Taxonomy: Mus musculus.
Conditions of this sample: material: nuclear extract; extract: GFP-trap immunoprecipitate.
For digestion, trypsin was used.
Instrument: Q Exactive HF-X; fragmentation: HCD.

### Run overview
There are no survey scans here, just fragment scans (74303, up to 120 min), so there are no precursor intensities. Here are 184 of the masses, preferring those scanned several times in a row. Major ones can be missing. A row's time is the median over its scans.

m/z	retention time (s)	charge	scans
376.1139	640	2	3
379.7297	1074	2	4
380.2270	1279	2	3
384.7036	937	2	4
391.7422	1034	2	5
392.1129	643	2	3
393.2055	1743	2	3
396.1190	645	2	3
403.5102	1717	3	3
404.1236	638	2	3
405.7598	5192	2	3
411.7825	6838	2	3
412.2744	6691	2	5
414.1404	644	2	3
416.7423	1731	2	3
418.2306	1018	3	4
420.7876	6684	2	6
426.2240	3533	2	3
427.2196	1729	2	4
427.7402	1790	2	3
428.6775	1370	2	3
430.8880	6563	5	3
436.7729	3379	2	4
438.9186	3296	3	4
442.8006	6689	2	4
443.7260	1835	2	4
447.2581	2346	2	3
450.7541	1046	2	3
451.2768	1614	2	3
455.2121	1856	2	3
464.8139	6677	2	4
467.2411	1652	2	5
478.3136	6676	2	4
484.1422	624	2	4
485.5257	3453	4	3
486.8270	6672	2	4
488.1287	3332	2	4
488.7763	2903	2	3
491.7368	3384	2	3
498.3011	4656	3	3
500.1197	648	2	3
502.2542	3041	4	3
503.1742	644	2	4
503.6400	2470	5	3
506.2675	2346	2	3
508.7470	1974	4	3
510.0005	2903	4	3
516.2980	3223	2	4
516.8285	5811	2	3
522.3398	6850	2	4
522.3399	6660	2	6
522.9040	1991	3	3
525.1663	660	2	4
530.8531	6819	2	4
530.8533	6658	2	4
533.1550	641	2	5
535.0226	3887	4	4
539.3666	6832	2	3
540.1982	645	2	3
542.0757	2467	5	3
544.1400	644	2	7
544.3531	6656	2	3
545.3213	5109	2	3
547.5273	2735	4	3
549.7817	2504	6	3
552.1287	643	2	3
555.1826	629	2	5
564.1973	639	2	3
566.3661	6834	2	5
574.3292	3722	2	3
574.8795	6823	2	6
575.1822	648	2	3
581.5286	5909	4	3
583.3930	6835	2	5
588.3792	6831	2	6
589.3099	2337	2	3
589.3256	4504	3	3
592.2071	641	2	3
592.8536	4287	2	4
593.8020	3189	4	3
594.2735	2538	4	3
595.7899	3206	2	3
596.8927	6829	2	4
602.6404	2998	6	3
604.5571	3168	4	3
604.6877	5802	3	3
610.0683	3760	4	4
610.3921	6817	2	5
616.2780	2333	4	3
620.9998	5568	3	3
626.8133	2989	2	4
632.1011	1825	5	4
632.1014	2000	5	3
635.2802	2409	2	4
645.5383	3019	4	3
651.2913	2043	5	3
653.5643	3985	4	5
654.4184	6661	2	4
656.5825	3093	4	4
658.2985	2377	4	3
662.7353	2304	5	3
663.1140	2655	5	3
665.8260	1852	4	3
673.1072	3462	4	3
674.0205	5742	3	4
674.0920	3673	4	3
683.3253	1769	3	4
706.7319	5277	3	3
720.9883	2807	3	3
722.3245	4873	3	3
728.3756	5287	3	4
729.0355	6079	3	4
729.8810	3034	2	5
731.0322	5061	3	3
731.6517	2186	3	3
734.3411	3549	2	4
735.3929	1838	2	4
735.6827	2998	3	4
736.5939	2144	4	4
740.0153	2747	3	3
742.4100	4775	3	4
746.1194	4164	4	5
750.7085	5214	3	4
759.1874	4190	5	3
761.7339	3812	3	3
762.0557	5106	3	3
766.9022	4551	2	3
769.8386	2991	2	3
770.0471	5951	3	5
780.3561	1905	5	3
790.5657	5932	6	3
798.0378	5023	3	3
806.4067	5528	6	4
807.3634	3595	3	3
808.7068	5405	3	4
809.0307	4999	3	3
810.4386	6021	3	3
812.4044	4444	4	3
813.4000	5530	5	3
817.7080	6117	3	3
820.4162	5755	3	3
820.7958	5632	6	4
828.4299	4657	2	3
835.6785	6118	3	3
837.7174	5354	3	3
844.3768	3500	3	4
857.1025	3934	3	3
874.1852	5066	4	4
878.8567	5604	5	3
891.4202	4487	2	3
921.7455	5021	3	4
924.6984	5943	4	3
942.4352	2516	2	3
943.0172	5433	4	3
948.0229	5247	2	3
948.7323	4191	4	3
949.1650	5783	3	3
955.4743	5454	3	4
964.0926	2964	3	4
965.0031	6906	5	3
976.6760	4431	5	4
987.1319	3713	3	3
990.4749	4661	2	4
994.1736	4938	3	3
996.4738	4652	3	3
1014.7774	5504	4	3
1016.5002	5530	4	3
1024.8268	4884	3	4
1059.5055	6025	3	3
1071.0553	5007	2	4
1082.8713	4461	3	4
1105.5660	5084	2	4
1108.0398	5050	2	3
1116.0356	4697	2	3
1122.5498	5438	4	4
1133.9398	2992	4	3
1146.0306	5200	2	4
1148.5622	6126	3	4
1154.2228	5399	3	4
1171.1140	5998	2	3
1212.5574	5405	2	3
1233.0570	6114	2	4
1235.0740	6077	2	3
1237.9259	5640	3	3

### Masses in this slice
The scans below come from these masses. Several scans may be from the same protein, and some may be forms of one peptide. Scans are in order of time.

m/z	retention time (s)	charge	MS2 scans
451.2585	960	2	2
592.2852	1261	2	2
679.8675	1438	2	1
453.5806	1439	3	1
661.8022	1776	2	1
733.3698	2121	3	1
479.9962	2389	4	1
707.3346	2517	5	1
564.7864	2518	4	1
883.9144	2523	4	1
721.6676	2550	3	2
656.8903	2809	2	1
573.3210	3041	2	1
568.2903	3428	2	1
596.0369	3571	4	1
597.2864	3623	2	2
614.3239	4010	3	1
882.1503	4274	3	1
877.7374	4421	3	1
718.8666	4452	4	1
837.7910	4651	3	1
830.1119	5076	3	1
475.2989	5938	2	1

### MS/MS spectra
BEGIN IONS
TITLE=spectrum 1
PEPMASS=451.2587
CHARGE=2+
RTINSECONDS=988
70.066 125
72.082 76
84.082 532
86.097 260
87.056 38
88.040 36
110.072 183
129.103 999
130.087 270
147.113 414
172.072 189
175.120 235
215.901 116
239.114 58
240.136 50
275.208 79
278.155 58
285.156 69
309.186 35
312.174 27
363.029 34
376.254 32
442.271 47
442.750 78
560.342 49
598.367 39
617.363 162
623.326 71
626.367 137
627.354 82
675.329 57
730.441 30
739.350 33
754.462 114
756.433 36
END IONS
Shortlist:
  NGLGPSKTK 0.85
Fragment ions:
- immonium P, 70.066
- immonium K-NH3, 84.082
- immonium L/I, 86.097
- a1, 87.056
- y1-H2O, 129.103
- y1-NH3, 130.087
- y1, 147.113
- b2, 172.072
- b3, 285.156
- y6 2+, 309.186
- y3, 376.254
- precursor-NH3 2+, 442.750
- y5, 560.342
- y6, 617.363
- y7, 730.441

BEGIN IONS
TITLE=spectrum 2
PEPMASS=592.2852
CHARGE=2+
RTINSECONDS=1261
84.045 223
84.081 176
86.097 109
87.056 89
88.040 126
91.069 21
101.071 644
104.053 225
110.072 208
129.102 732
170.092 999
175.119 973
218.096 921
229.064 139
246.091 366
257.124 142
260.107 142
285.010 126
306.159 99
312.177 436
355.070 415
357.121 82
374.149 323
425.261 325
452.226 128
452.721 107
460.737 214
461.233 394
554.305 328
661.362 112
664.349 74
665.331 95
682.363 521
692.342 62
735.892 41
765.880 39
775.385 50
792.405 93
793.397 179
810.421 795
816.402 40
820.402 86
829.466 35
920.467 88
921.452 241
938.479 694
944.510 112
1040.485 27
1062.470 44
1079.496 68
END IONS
Shortlist:
  NMQQQELHR 0.99
Fragment ions:
- immonium E-H2O, 84.045
- immonium L/I, 86.097
- a1, 87.056
- immonium Q, 101.071
- immonium M, 104.053
- immonium H, 110.072
- y1, 175.119
- a2, 218.096
- b2-NH3, 229.064
- b2, 246.091
- internal-QQ, 257.124
- internal-MQ, 260.107
- y2, 312.177
- b3-NH3, 357.121
- b3, 374.149
- y3, 425.261
- y7-H2O 2+, 460.737
- y7-NH3 2+, 461.233
- y4, 554.305
- y5-H2O, 664.349
- y5-NH3, 665.331
- y5, 682.363
- y6-H2O, 792.405
- y6-NH3, 793.397
- y6, 810.421
- y7-H2O, 920.467
- y7-NH3, 921.452
- y7, 938.479

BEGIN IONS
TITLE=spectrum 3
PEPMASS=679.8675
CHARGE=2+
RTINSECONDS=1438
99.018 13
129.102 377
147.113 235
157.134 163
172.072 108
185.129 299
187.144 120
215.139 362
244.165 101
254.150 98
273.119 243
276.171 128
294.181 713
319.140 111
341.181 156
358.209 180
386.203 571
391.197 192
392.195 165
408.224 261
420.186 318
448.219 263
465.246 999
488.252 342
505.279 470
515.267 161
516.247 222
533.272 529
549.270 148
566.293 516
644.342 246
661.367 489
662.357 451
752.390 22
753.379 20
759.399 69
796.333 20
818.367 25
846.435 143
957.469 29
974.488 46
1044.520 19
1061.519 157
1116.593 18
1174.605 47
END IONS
Shortlist:
  ALLSQSASDKNPK 0.99
Fragment ions:
- y1-H2O, 129.102
- y1, 147.113
- a2, 157.134
- b2, 185.129
- y2, 244.165
- y3-NH3, 341.181
- y3, 358.209
- y12 2+, 644.342
- y7, 759.399
- y8, 846.435
- y9-NH3, 957.469
- y9, 974.488
- y10, 1061.519
- y11, 1174.605

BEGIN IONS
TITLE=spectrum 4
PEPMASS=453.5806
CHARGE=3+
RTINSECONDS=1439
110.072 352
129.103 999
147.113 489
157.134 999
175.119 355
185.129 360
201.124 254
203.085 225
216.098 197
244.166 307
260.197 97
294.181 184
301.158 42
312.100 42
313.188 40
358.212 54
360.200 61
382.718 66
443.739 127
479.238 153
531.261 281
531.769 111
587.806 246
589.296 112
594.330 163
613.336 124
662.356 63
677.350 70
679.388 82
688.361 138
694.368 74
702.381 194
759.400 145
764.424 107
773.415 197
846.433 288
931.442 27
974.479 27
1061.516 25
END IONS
The same neutral mass as scan 3, at another charge and at about the same time. The peaks in common include scan 3's b2, y1, y2, y3, y7, y8 and y10.
Shortlist:
  ALLSQSASDKNPK 0.99
Fragment ions:
- y1-H2O, 129.103
- y1, 147.113
- a2, 157.134
- b2, 185.129
- internal-LS, 201.124
- internal-SQ, 216.098
- y2, 244.166
- y3, 358.212
- y9-NH3 2+, 479.238
- y10 2+, 531.261
- y11 2+, 587.806
- y6, 688.361
- y7, 759.400
- y8, 846.433
- y10, 1061.516

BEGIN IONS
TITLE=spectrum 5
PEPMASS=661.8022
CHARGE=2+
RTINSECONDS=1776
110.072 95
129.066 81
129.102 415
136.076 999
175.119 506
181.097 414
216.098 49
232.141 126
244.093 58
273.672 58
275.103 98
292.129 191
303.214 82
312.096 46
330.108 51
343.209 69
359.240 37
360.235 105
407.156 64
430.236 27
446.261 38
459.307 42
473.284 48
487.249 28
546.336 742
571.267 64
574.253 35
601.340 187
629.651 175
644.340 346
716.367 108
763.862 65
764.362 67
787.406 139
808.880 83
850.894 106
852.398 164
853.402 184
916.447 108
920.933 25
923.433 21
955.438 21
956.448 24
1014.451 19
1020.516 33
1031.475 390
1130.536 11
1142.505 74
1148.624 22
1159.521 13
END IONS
Shortlist:
  YQDEADQNALR 0.99
Fragment ions:
- immonium Y, 136.076
- y1, 175.119
- internal-QD-CO, 216.098
- internal-QD, 244.093
- b2-NH3, 275.103
- b2, 292.129
- y3, 359.240
- b3, 407.156
- y4, 473.284
- y10-H2O 2+, 571.267
- y5, 601.340
- y6, 716.367
- y7, 787.406
- y8, 916.447
- y9-NH3, 1014.451
- y9, 1031.475
- y10-NH3, 1142.505

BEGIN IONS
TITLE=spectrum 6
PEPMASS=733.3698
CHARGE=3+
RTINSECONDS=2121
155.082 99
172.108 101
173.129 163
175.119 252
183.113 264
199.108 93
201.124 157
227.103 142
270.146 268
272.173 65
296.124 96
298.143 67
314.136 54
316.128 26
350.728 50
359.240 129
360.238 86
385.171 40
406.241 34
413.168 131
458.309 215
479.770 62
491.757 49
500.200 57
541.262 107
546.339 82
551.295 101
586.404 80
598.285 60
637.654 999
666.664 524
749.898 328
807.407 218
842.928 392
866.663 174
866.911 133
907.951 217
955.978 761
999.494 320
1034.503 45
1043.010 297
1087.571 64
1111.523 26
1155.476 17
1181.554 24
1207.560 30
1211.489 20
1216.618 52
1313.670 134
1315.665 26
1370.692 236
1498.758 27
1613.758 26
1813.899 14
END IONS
Shortlist:
  LSSPEADKGPEEEENKVLAR 0.99
Fragment ions:
- internal-GP, 155.082
- a2, 173.129
- y1, 175.119
- b2-H2O, 183.113
- internal-PE-CO, 199.108
- b2, 201.124
- internal-PE, 227.103
- b3-H2O, 270.146
- internal-SPE-H2O, 296.124
- internal-SPE, 314.136
- y6 2+, 350.728
- y3, 359.240
- internal-SPEA, 385.171
- y7-H2O 2+, 406.241
- internal-PEAD, 413.168
- y4, 458.309
- y8 2+, 479.770
- internal-PEADK, 541.262
- y5, 586.404
- internal-PEADKG, 598.285
- y17 3+, 637.654
- y18 3+, 666.664
- y13 2+, 749.898
- y14 2+, 807.407
- y15 2+, 842.928
- y17 2+, 955.978
- y18 2+, 999.494
- y19-NH3 2+, 1034.503
- y19 2+, 1043.010
- y9, 1087.571
- b11, 1111.523
- y10, 1216.618
- y11, 1313.670
- y12, 1370.692
- y16, 1813.899

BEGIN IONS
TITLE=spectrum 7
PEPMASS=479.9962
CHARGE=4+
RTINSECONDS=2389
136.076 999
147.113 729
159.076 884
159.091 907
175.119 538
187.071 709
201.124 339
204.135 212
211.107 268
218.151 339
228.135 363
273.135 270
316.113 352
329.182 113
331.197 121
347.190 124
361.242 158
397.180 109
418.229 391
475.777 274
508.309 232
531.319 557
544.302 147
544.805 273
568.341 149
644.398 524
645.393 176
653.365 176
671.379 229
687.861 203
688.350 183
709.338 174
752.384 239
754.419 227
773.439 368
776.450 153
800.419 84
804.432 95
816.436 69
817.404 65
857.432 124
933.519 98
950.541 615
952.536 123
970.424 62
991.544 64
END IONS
Shortlist:
  LNWEDTAHPVTHQLQK 0.99
Fragment ions:
- y1, 147.113
- immonium W, 159.091
- b2-NH3, 211.107
- b2, 228.135
- b3-NH3, 397.180
- y8 2+, 475.777
- y9 2+, 544.302
- y5, 653.365
- y12 2+, 687.861
- y13 2+, 752.384
- y6, 754.419
- y8-NH3, 933.519
- y8, 950.541

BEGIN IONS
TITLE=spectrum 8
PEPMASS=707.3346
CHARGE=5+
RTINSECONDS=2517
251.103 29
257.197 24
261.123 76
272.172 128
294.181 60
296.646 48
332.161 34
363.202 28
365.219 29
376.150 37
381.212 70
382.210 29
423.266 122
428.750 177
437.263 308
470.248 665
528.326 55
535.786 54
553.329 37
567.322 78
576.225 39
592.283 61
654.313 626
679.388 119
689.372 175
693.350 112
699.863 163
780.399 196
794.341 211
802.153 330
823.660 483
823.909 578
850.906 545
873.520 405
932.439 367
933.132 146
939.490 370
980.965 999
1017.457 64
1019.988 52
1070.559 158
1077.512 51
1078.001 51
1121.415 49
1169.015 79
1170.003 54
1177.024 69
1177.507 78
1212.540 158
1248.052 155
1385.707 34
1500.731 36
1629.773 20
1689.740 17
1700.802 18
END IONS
Shortlist:
  ASGDDSQSRLPEGPSIEDHTSEGAAVPPVSSHSTK 0.60
Fragment ions:
- y9 2+, 470.248
- y9, 939.490
- b10, 1017.457
- b23 2+, 1177.024
- b24 2+, 1212.540
- b25 2+, 1248.052
- y29 2+, 1500.731

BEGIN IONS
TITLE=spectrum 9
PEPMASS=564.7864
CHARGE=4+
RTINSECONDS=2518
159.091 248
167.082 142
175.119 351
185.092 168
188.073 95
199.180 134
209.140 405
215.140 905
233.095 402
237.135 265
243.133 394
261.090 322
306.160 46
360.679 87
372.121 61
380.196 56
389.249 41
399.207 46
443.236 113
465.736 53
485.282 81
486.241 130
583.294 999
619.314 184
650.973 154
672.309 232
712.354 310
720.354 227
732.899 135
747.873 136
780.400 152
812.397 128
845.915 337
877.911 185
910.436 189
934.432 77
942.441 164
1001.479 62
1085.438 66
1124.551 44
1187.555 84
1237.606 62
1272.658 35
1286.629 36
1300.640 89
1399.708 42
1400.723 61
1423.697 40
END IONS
Shortlist:
  HVGDDTTRLEIWIHPSHSR 0.99
Fragment ions:
- immonium W, 159.091
- y1, 175.119
- a2, 209.140
- b2, 237.135
- y6 2+, 360.679
- y3, 399.207
- y4, 486.241
- y5, 583.294
- b11 2+, 619.314
- b12 2+, 712.354
- y6, 720.354
- b11, 1237.606
- b12, 1423.697

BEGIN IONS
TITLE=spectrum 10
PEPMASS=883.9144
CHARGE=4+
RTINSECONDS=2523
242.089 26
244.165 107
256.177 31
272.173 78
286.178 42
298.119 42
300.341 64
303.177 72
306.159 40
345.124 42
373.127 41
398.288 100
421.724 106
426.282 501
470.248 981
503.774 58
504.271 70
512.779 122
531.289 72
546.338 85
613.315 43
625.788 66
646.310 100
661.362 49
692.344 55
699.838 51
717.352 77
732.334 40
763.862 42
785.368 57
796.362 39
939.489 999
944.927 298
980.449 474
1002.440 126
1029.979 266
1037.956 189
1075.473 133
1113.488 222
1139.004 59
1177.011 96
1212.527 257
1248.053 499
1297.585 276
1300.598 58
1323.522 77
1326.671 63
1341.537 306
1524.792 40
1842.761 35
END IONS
Shortlist:
  ASGDDSQSRLPEGPSIEDHTSEGAAVPPVSSHSTK 0.60
Fragment ions:
- y8 2+, 421.724
- y9 2+, 470.248
- y6, 646.310
- y9, 939.489
- b21-NH3 2+, 1075.473
- b23 2+, 1177.011
- b24 2+, 1212.527
- b25 2+, 1248.053
- b26 2+, 1297.585

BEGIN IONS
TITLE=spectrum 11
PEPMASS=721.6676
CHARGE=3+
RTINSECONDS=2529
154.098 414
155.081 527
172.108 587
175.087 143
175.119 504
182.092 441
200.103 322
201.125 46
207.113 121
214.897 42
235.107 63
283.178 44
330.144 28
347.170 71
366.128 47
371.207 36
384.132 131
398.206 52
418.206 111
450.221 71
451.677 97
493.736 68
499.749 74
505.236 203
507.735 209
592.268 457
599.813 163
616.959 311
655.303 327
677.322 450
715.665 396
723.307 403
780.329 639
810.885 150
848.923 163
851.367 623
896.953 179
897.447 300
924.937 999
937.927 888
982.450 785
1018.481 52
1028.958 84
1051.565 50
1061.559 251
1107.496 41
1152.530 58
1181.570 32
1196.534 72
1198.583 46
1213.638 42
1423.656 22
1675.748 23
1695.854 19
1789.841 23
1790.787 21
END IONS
Shortlist: unidentified

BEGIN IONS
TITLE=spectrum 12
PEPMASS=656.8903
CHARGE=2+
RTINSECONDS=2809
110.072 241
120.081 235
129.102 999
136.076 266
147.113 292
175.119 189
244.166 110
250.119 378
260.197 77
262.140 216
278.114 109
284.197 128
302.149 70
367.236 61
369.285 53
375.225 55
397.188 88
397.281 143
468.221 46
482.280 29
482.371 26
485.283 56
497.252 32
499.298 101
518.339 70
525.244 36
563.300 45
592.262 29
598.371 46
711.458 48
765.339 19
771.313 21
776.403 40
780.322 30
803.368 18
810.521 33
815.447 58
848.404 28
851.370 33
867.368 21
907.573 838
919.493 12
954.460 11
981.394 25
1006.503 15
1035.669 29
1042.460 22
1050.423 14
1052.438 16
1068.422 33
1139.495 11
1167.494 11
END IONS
Shortlist:
  NYKPVIVPGLGR 0.99
Fragment ions:
- immonium Y, 136.076
- y1, 175.119
- a2, 250.119
- b2, 278.114
- internal-IVPG, 367.236
- y5, 499.298
- y10 2+, 518.339
- y6, 598.371
- y7, 711.458
- y8, 810.521
- y9, 907.573
- y10, 1035.669

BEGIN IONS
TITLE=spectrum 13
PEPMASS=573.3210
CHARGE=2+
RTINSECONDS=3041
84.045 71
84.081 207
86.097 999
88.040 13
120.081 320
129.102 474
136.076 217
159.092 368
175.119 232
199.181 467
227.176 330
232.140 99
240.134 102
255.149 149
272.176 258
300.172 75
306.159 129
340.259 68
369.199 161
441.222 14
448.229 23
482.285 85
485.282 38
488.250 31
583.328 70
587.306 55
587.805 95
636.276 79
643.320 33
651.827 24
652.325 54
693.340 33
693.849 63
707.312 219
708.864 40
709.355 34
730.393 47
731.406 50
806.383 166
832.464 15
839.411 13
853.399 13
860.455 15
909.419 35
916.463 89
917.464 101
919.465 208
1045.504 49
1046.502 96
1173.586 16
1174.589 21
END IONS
Shortlist:
  LIIVASQDMR 0.99
Fragment ions:
- immonium Q-NH3, 84.045
- immonium L/I, 86.097
- immonium D, 88.040
- y1, 175.119
- a2, 199.181
- b2, 227.176
- y2, 306.159
- b3, 340.259
- y5, 636.276
- y6, 707.312
- y7, 806.383
- y8, 919.465

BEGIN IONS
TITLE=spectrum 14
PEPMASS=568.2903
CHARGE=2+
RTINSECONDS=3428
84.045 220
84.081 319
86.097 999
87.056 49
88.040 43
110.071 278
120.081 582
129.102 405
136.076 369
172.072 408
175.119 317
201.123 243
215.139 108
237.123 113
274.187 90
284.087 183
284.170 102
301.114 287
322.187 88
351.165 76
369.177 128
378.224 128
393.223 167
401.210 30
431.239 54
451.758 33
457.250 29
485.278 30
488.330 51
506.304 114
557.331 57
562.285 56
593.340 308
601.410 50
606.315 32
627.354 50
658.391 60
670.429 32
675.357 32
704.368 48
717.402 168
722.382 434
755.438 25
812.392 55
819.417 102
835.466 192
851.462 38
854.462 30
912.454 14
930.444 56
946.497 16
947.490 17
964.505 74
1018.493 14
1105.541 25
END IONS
Shortlist:
  GNELESIAFR 0.99
Fragment ions:
- immonium E-H2O, 84.045
- immonium L/I, 86.097
- immonium N, 87.056
- immonium F, 120.081
- b2, 172.072
- y1, 175.119
- internal-SI, 201.123
- b3-NH3, 284.087
- b3, 301.114
- y2, 322.187
- y3, 393.223
- y4, 506.304
- y5, 593.340
- y6-H2O, 704.368
- y6, 722.382
- y7, 835.466
- y8-H2O, 946.497
- y8-NH3, 947.490
- y8, 964.505

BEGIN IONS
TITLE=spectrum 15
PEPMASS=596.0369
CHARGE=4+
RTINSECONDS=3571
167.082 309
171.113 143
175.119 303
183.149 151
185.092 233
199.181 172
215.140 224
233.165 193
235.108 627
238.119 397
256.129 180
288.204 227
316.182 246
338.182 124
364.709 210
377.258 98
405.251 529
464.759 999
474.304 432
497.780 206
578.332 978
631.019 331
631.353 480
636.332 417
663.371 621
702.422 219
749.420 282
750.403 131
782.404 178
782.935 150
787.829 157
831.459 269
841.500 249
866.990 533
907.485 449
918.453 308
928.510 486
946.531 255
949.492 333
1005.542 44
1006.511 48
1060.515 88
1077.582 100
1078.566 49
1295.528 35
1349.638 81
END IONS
Shortlist:
  DRGWESSSFAGDHAAYAVSVIR 0.90
Fragment ions:
- y1, 175.119
- y2, 288.204
- y4, 474.304
- y15 2+, 782.404
- b15 2+, 787.829
- b12, 1295.528

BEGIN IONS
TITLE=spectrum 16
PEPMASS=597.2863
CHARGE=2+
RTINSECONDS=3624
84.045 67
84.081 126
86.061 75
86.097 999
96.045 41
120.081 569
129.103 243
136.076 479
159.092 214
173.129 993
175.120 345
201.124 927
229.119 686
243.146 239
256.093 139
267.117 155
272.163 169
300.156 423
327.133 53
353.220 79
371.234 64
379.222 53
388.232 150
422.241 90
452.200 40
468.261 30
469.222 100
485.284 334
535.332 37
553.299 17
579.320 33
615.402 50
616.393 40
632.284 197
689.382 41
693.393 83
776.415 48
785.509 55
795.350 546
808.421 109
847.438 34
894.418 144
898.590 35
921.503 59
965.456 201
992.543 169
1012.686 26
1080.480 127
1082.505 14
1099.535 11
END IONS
Shortlist:
  LDAVYYYMR 0.99
Fragment ions:
- immonium L/I, 86.097
- immonium Y, 136.076
- y1, 175.120
- a2, 201.124
- b2, 229.119
- a3, 272.163
- b3, 300.156
- internal-YY, 327.133
- y3-NH3, 452.200
- y3, 469.222
- y4, 632.284
- y5, 795.350
- y6, 894.418
- y7, 965.456
- y8, 1080.480
Likely interfering peptide: TVALDGTLFQK [z=2] - y3 422.241, y6 693.393, y7 808.421, y8 921.503, y9 992.543

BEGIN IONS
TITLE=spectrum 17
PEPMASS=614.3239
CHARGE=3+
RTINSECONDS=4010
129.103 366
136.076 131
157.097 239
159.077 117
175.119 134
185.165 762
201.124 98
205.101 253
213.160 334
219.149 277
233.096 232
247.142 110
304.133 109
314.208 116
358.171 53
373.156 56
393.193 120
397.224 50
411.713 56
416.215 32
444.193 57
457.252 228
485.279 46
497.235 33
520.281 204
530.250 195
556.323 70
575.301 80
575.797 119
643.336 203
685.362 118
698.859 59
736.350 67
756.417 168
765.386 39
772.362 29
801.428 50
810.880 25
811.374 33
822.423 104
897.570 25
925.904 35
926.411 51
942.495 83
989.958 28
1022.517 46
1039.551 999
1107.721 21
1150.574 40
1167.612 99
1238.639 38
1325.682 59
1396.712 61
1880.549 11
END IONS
Shortlist:
  LVTMASAQPWLLHSMR 0.99
Fragment ions:
- internal-AS, 159.077
- y1, 175.119
- a2, 185.165
- internal-VT, 201.124
- internal-TM-CO, 205.101
- b2, 213.160
- internal-TM, 233.096
- internal-TMA, 304.133
- b3, 314.208
- internal-ASAQ, 358.171
- y3, 393.193
- internal-PWL, 397.224
- y8 2+, 520.281
- y4, 530.250
- y9-H2O 2+, 575.301
- y9-NH3 2+, 575.797
- y5, 643.336
- y12 2+, 698.859
- y6, 756.417
- y7, 942.495
- y8-NH3, 1022.517
- y8, 1039.551
- y9-NH3, 1150.574
- y9, 1167.612
- y10, 1238.639
- y11, 1325.682
- y12, 1396.712

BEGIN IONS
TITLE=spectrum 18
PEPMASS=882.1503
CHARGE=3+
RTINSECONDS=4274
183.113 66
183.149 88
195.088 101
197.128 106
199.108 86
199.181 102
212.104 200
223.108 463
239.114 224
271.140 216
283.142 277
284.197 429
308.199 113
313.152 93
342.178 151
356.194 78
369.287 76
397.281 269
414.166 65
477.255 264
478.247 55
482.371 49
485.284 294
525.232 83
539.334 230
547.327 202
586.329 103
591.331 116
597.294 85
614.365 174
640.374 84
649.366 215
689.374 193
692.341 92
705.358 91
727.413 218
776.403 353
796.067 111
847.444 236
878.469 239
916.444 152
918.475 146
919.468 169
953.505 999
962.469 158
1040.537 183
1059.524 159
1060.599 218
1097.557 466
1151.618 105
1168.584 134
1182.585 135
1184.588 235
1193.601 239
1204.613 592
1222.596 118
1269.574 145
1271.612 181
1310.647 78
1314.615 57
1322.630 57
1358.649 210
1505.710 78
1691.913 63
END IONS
Shortlist:
  GILILPAHTALSVSSSGSPESTPLGPR 0.90
Fragment ions:
- b3, 284.197
- a4, 369.287
- b4, 397.281
- y9 2+, 477.255
- y5, 539.334
- y6, 640.374
- y7, 727.413
- y9, 953.505
- y10, 1040.537
- y22-NH3 2+, 1059.524
- y11, 1097.557
- y12, 1184.588
- y13, 1271.612
- y14, 1358.649

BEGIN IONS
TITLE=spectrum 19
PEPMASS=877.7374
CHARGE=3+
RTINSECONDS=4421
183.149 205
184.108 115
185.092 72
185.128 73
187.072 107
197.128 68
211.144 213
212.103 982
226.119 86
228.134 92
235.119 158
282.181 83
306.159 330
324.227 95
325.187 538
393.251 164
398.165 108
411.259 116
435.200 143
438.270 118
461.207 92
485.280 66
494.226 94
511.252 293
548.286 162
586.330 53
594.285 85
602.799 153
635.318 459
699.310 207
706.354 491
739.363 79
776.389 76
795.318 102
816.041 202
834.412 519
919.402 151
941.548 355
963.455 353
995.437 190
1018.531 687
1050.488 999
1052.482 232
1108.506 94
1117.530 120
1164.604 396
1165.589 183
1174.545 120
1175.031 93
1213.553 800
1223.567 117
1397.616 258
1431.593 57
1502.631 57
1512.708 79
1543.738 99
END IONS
Shortlist:
  DAPNLICTPHTAW(+15.99)YS(-18.01)EQASLEMR 0.40
Fragment ions:
- b2, 187.072
- y2, 306.159
- internal-PNL, 325.187
- b4, 398.165
- y3, 435.200
- internal-PNLI, 438.270
- internal-SLEM, 461.207
- b5-NH3, 494.226
- b5, 511.252
- y4, 548.286
- y5, 635.318
- y11 2+, 699.310
- y6, 706.354
- y7, 834.412
- y8, 963.455
- y17-H2O 2+, 995.437
- y19-H2O 2+, 1108.506
- y19 2+, 1117.530
- y20 2+, 1174.545
- y11, 1397.616

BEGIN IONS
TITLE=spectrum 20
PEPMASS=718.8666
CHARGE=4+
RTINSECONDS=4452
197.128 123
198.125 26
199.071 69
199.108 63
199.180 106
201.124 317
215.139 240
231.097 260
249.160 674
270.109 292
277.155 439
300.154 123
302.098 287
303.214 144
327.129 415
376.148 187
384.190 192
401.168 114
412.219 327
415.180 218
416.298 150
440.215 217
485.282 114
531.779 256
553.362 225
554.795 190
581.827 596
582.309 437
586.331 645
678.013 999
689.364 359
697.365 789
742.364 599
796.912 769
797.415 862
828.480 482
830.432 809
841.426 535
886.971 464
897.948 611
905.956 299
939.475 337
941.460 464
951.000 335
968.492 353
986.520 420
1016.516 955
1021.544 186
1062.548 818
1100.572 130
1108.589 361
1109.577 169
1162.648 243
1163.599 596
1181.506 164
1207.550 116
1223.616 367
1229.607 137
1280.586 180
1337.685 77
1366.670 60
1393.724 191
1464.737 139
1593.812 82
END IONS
Shortlist:
  EVVDEGLVPGDGLGAAGLDSSFYAHLKR 0.90
Fragment ions:
- a2, 201.124
- internal-PGD, 270.109
- internal-EGL, 300.154
- internal-DEG, 302.098
- y2, 303.214
- internal-PGDG, 327.129
- internal-VDEG, 401.168
- internal-DEGL, 415.180
- y3, 416.298
- internal-PGDGL, 440.215
- y4, 553.362
- y9 2+, 554.795
- y20 3+, 678.013
- y12 2+, 697.365
- b7, 742.364
- y15 2+, 796.912
- y15 2+ iso1, 797.415
- b8, 841.426
- y18 2+, 939.475
- y20 2+, 1016.516
- y9, 1108.589
- y10, 1223.616
- y12, 1393.724

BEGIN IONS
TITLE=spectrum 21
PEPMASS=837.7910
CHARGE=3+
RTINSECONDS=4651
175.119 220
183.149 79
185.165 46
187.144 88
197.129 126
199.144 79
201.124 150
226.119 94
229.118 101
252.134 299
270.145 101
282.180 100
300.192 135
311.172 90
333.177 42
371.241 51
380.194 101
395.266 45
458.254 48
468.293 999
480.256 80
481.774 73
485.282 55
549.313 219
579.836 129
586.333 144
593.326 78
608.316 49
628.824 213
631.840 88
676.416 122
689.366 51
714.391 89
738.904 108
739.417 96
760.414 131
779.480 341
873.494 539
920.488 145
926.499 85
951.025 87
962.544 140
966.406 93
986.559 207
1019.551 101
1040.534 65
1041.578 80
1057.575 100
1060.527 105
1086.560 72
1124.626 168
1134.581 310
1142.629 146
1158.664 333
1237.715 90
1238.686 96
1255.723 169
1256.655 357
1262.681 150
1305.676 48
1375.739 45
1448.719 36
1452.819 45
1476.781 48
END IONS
Shortlist:
  APIAKPGQHAGGGGGPWAALTALSGLR 0.50
Fragment ions:
- y1, 175.119
- b3, 282.180
- y11 2+, 579.836
- b15 2+, 628.824
- b13, 1142.629
- y11, 1158.664
- y12-H2O, 1237.715
- y12-NH3, 1238.686
- y12, 1255.723
- b15, 1256.655
Likely interfering peptide: VVTLKDVEDGAFLLR [z=2] - b2 199.144, b3 300.192, y6 676.416, y8 920.488, y9 1019.551, y10 1134.581, y11 1262.681

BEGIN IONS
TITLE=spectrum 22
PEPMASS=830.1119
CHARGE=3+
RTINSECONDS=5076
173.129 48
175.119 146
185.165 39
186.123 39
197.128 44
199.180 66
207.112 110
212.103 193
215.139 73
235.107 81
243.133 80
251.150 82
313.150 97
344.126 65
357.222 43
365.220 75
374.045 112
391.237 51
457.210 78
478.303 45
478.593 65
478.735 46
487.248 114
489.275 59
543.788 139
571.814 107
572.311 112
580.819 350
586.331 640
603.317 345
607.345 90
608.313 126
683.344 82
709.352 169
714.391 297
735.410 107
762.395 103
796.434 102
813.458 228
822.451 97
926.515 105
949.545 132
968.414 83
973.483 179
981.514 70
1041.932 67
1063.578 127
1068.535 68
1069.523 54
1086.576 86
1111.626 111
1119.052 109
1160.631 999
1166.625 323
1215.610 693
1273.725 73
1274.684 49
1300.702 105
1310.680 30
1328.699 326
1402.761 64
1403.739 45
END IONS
Shortlist:
  FSSGLRNPNLEIPNTLQELFAK 0.99
Fragment ions:
- internal-TL-H2O, 197.128
- a2, 207.112
- internal-NP, 212.103
- internal-TL, 215.139
- b2, 235.107
- internal-LE, 243.133
- internal-PNT, 313.150
- y3, 365.220
- y4, 478.303
- b9-NH3 2+, 478.735
- b9 2+, 487.248
- b10 2+, 543.788
- y10-H2O 2+, 571.814
- y10-NH3 2+, 572.311
- y10 2+, 580.819
- y5, 607.345
- b11 2+, 608.313
- y6, 735.410
- b7, 762.395
- y8, 949.545
- b9, 973.483
- y9, 1063.578
- b10, 1086.576
- y10, 1160.631
- b11, 1215.610
- y11, 1273.725
- a12, 1300.702
- b12-H2O, 1310.680
- b12, 1328.699
- y12, 1402.761

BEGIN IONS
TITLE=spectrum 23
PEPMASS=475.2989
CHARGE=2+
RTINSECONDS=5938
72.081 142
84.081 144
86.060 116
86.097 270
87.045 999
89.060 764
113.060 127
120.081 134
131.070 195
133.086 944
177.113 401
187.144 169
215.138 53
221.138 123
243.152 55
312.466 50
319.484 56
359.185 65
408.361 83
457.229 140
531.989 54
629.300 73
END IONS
Shortlist: unidentified

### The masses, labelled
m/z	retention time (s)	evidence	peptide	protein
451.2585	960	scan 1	NGLGPSKTK	Fn1
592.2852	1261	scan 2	NMQQQELHR	Smg6
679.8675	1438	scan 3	ALLSQSASDKNPK	UPF0711 protein C18orf21 homolog (Q5XFZ0)
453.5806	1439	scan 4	ALLSQSASDKNPK	UPF0711 protein C18orf21 homolog (Q5XFZ0)
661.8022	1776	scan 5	YQDEADQNALR	Gtf3c1
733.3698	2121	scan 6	LSSPEADKGPEEEENKVLAR	Nanog
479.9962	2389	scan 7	LNWEDTAHPVTHQLQK	Zdbf2
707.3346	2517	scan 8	ASGDDSQSRLPEGPSIEDHTSEGAAVPPVSSHSTK (uncertain)	Gtf3c1, if the peptide is right
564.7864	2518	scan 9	HVGDDTTRLEIWIHPSHSR	Smg6
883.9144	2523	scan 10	ASGDDSQSRLPEGPSIEDHTSEGAAVPPVSSHSTK (uncertain)	Gtf3c1, if the peptide is right
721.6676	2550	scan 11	unassigned	-
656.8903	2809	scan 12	NYKPVIVPGLGR	Gtf3c1
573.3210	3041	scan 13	LIIVASQDMR	Gtf3c1
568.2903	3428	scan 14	GNELESIAFR	Smg6
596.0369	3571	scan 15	DRGWESSSFAGDHAAYAVSVIR	Zdbf2
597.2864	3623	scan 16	LDAVYYYMR	Smg6
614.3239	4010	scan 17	LVTMASAQPWLLHSMR	Gtf3c1
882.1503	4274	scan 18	GILILPAHTALSVSSSGSPESTPLGPR	Smg6
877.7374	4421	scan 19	DAPNLICTPHTAW(+15.99)YS(-18.01)EQASLEMR (only a guess)	Ctbp2, if the peptide is right
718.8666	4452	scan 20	EVVDEGLVPGDGLGAAGLDSSFYAHLKR	Gtf3c1
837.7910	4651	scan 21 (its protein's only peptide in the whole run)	APIAKPGQHAGGGGGPWAALTALSGLR (only a guess)	Rusf1, if the peptide is right (rests on one peptide)
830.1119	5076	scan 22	FSSGLRNPNLEIPNTLQELFAK	Gtf3c1
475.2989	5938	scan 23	unassigned	-

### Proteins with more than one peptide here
- Scans 2, 9, 14, 16 and 18: 5 peptides of Telomerase-binding protein EST1A (Smg6, P61406). These scans cover residues 406-432, 574-582, 782-790, 844-862 and 1331-1340 of its 1418 residues.
- Scans 5, 12, 13, 17, 20 and 22: 6 peptides of General transcription factor 3C polypeptide 1 (Gtf3c1, Q8K284). These scans cover residues 149-158, 778-789, 1097-1124, 1240-1250, 1372-1393 and 1800-1815 of its 2101 residues. Scans 8 and 10 may belong here too.
- Scans 7 and 15: 2 peptides of DBF4-type zinc finger-containing protein 2 homolog (Zdbf2, Q5SS00). These scans cover residues 1688-1703 and 1721-1742 of its 2493 residues.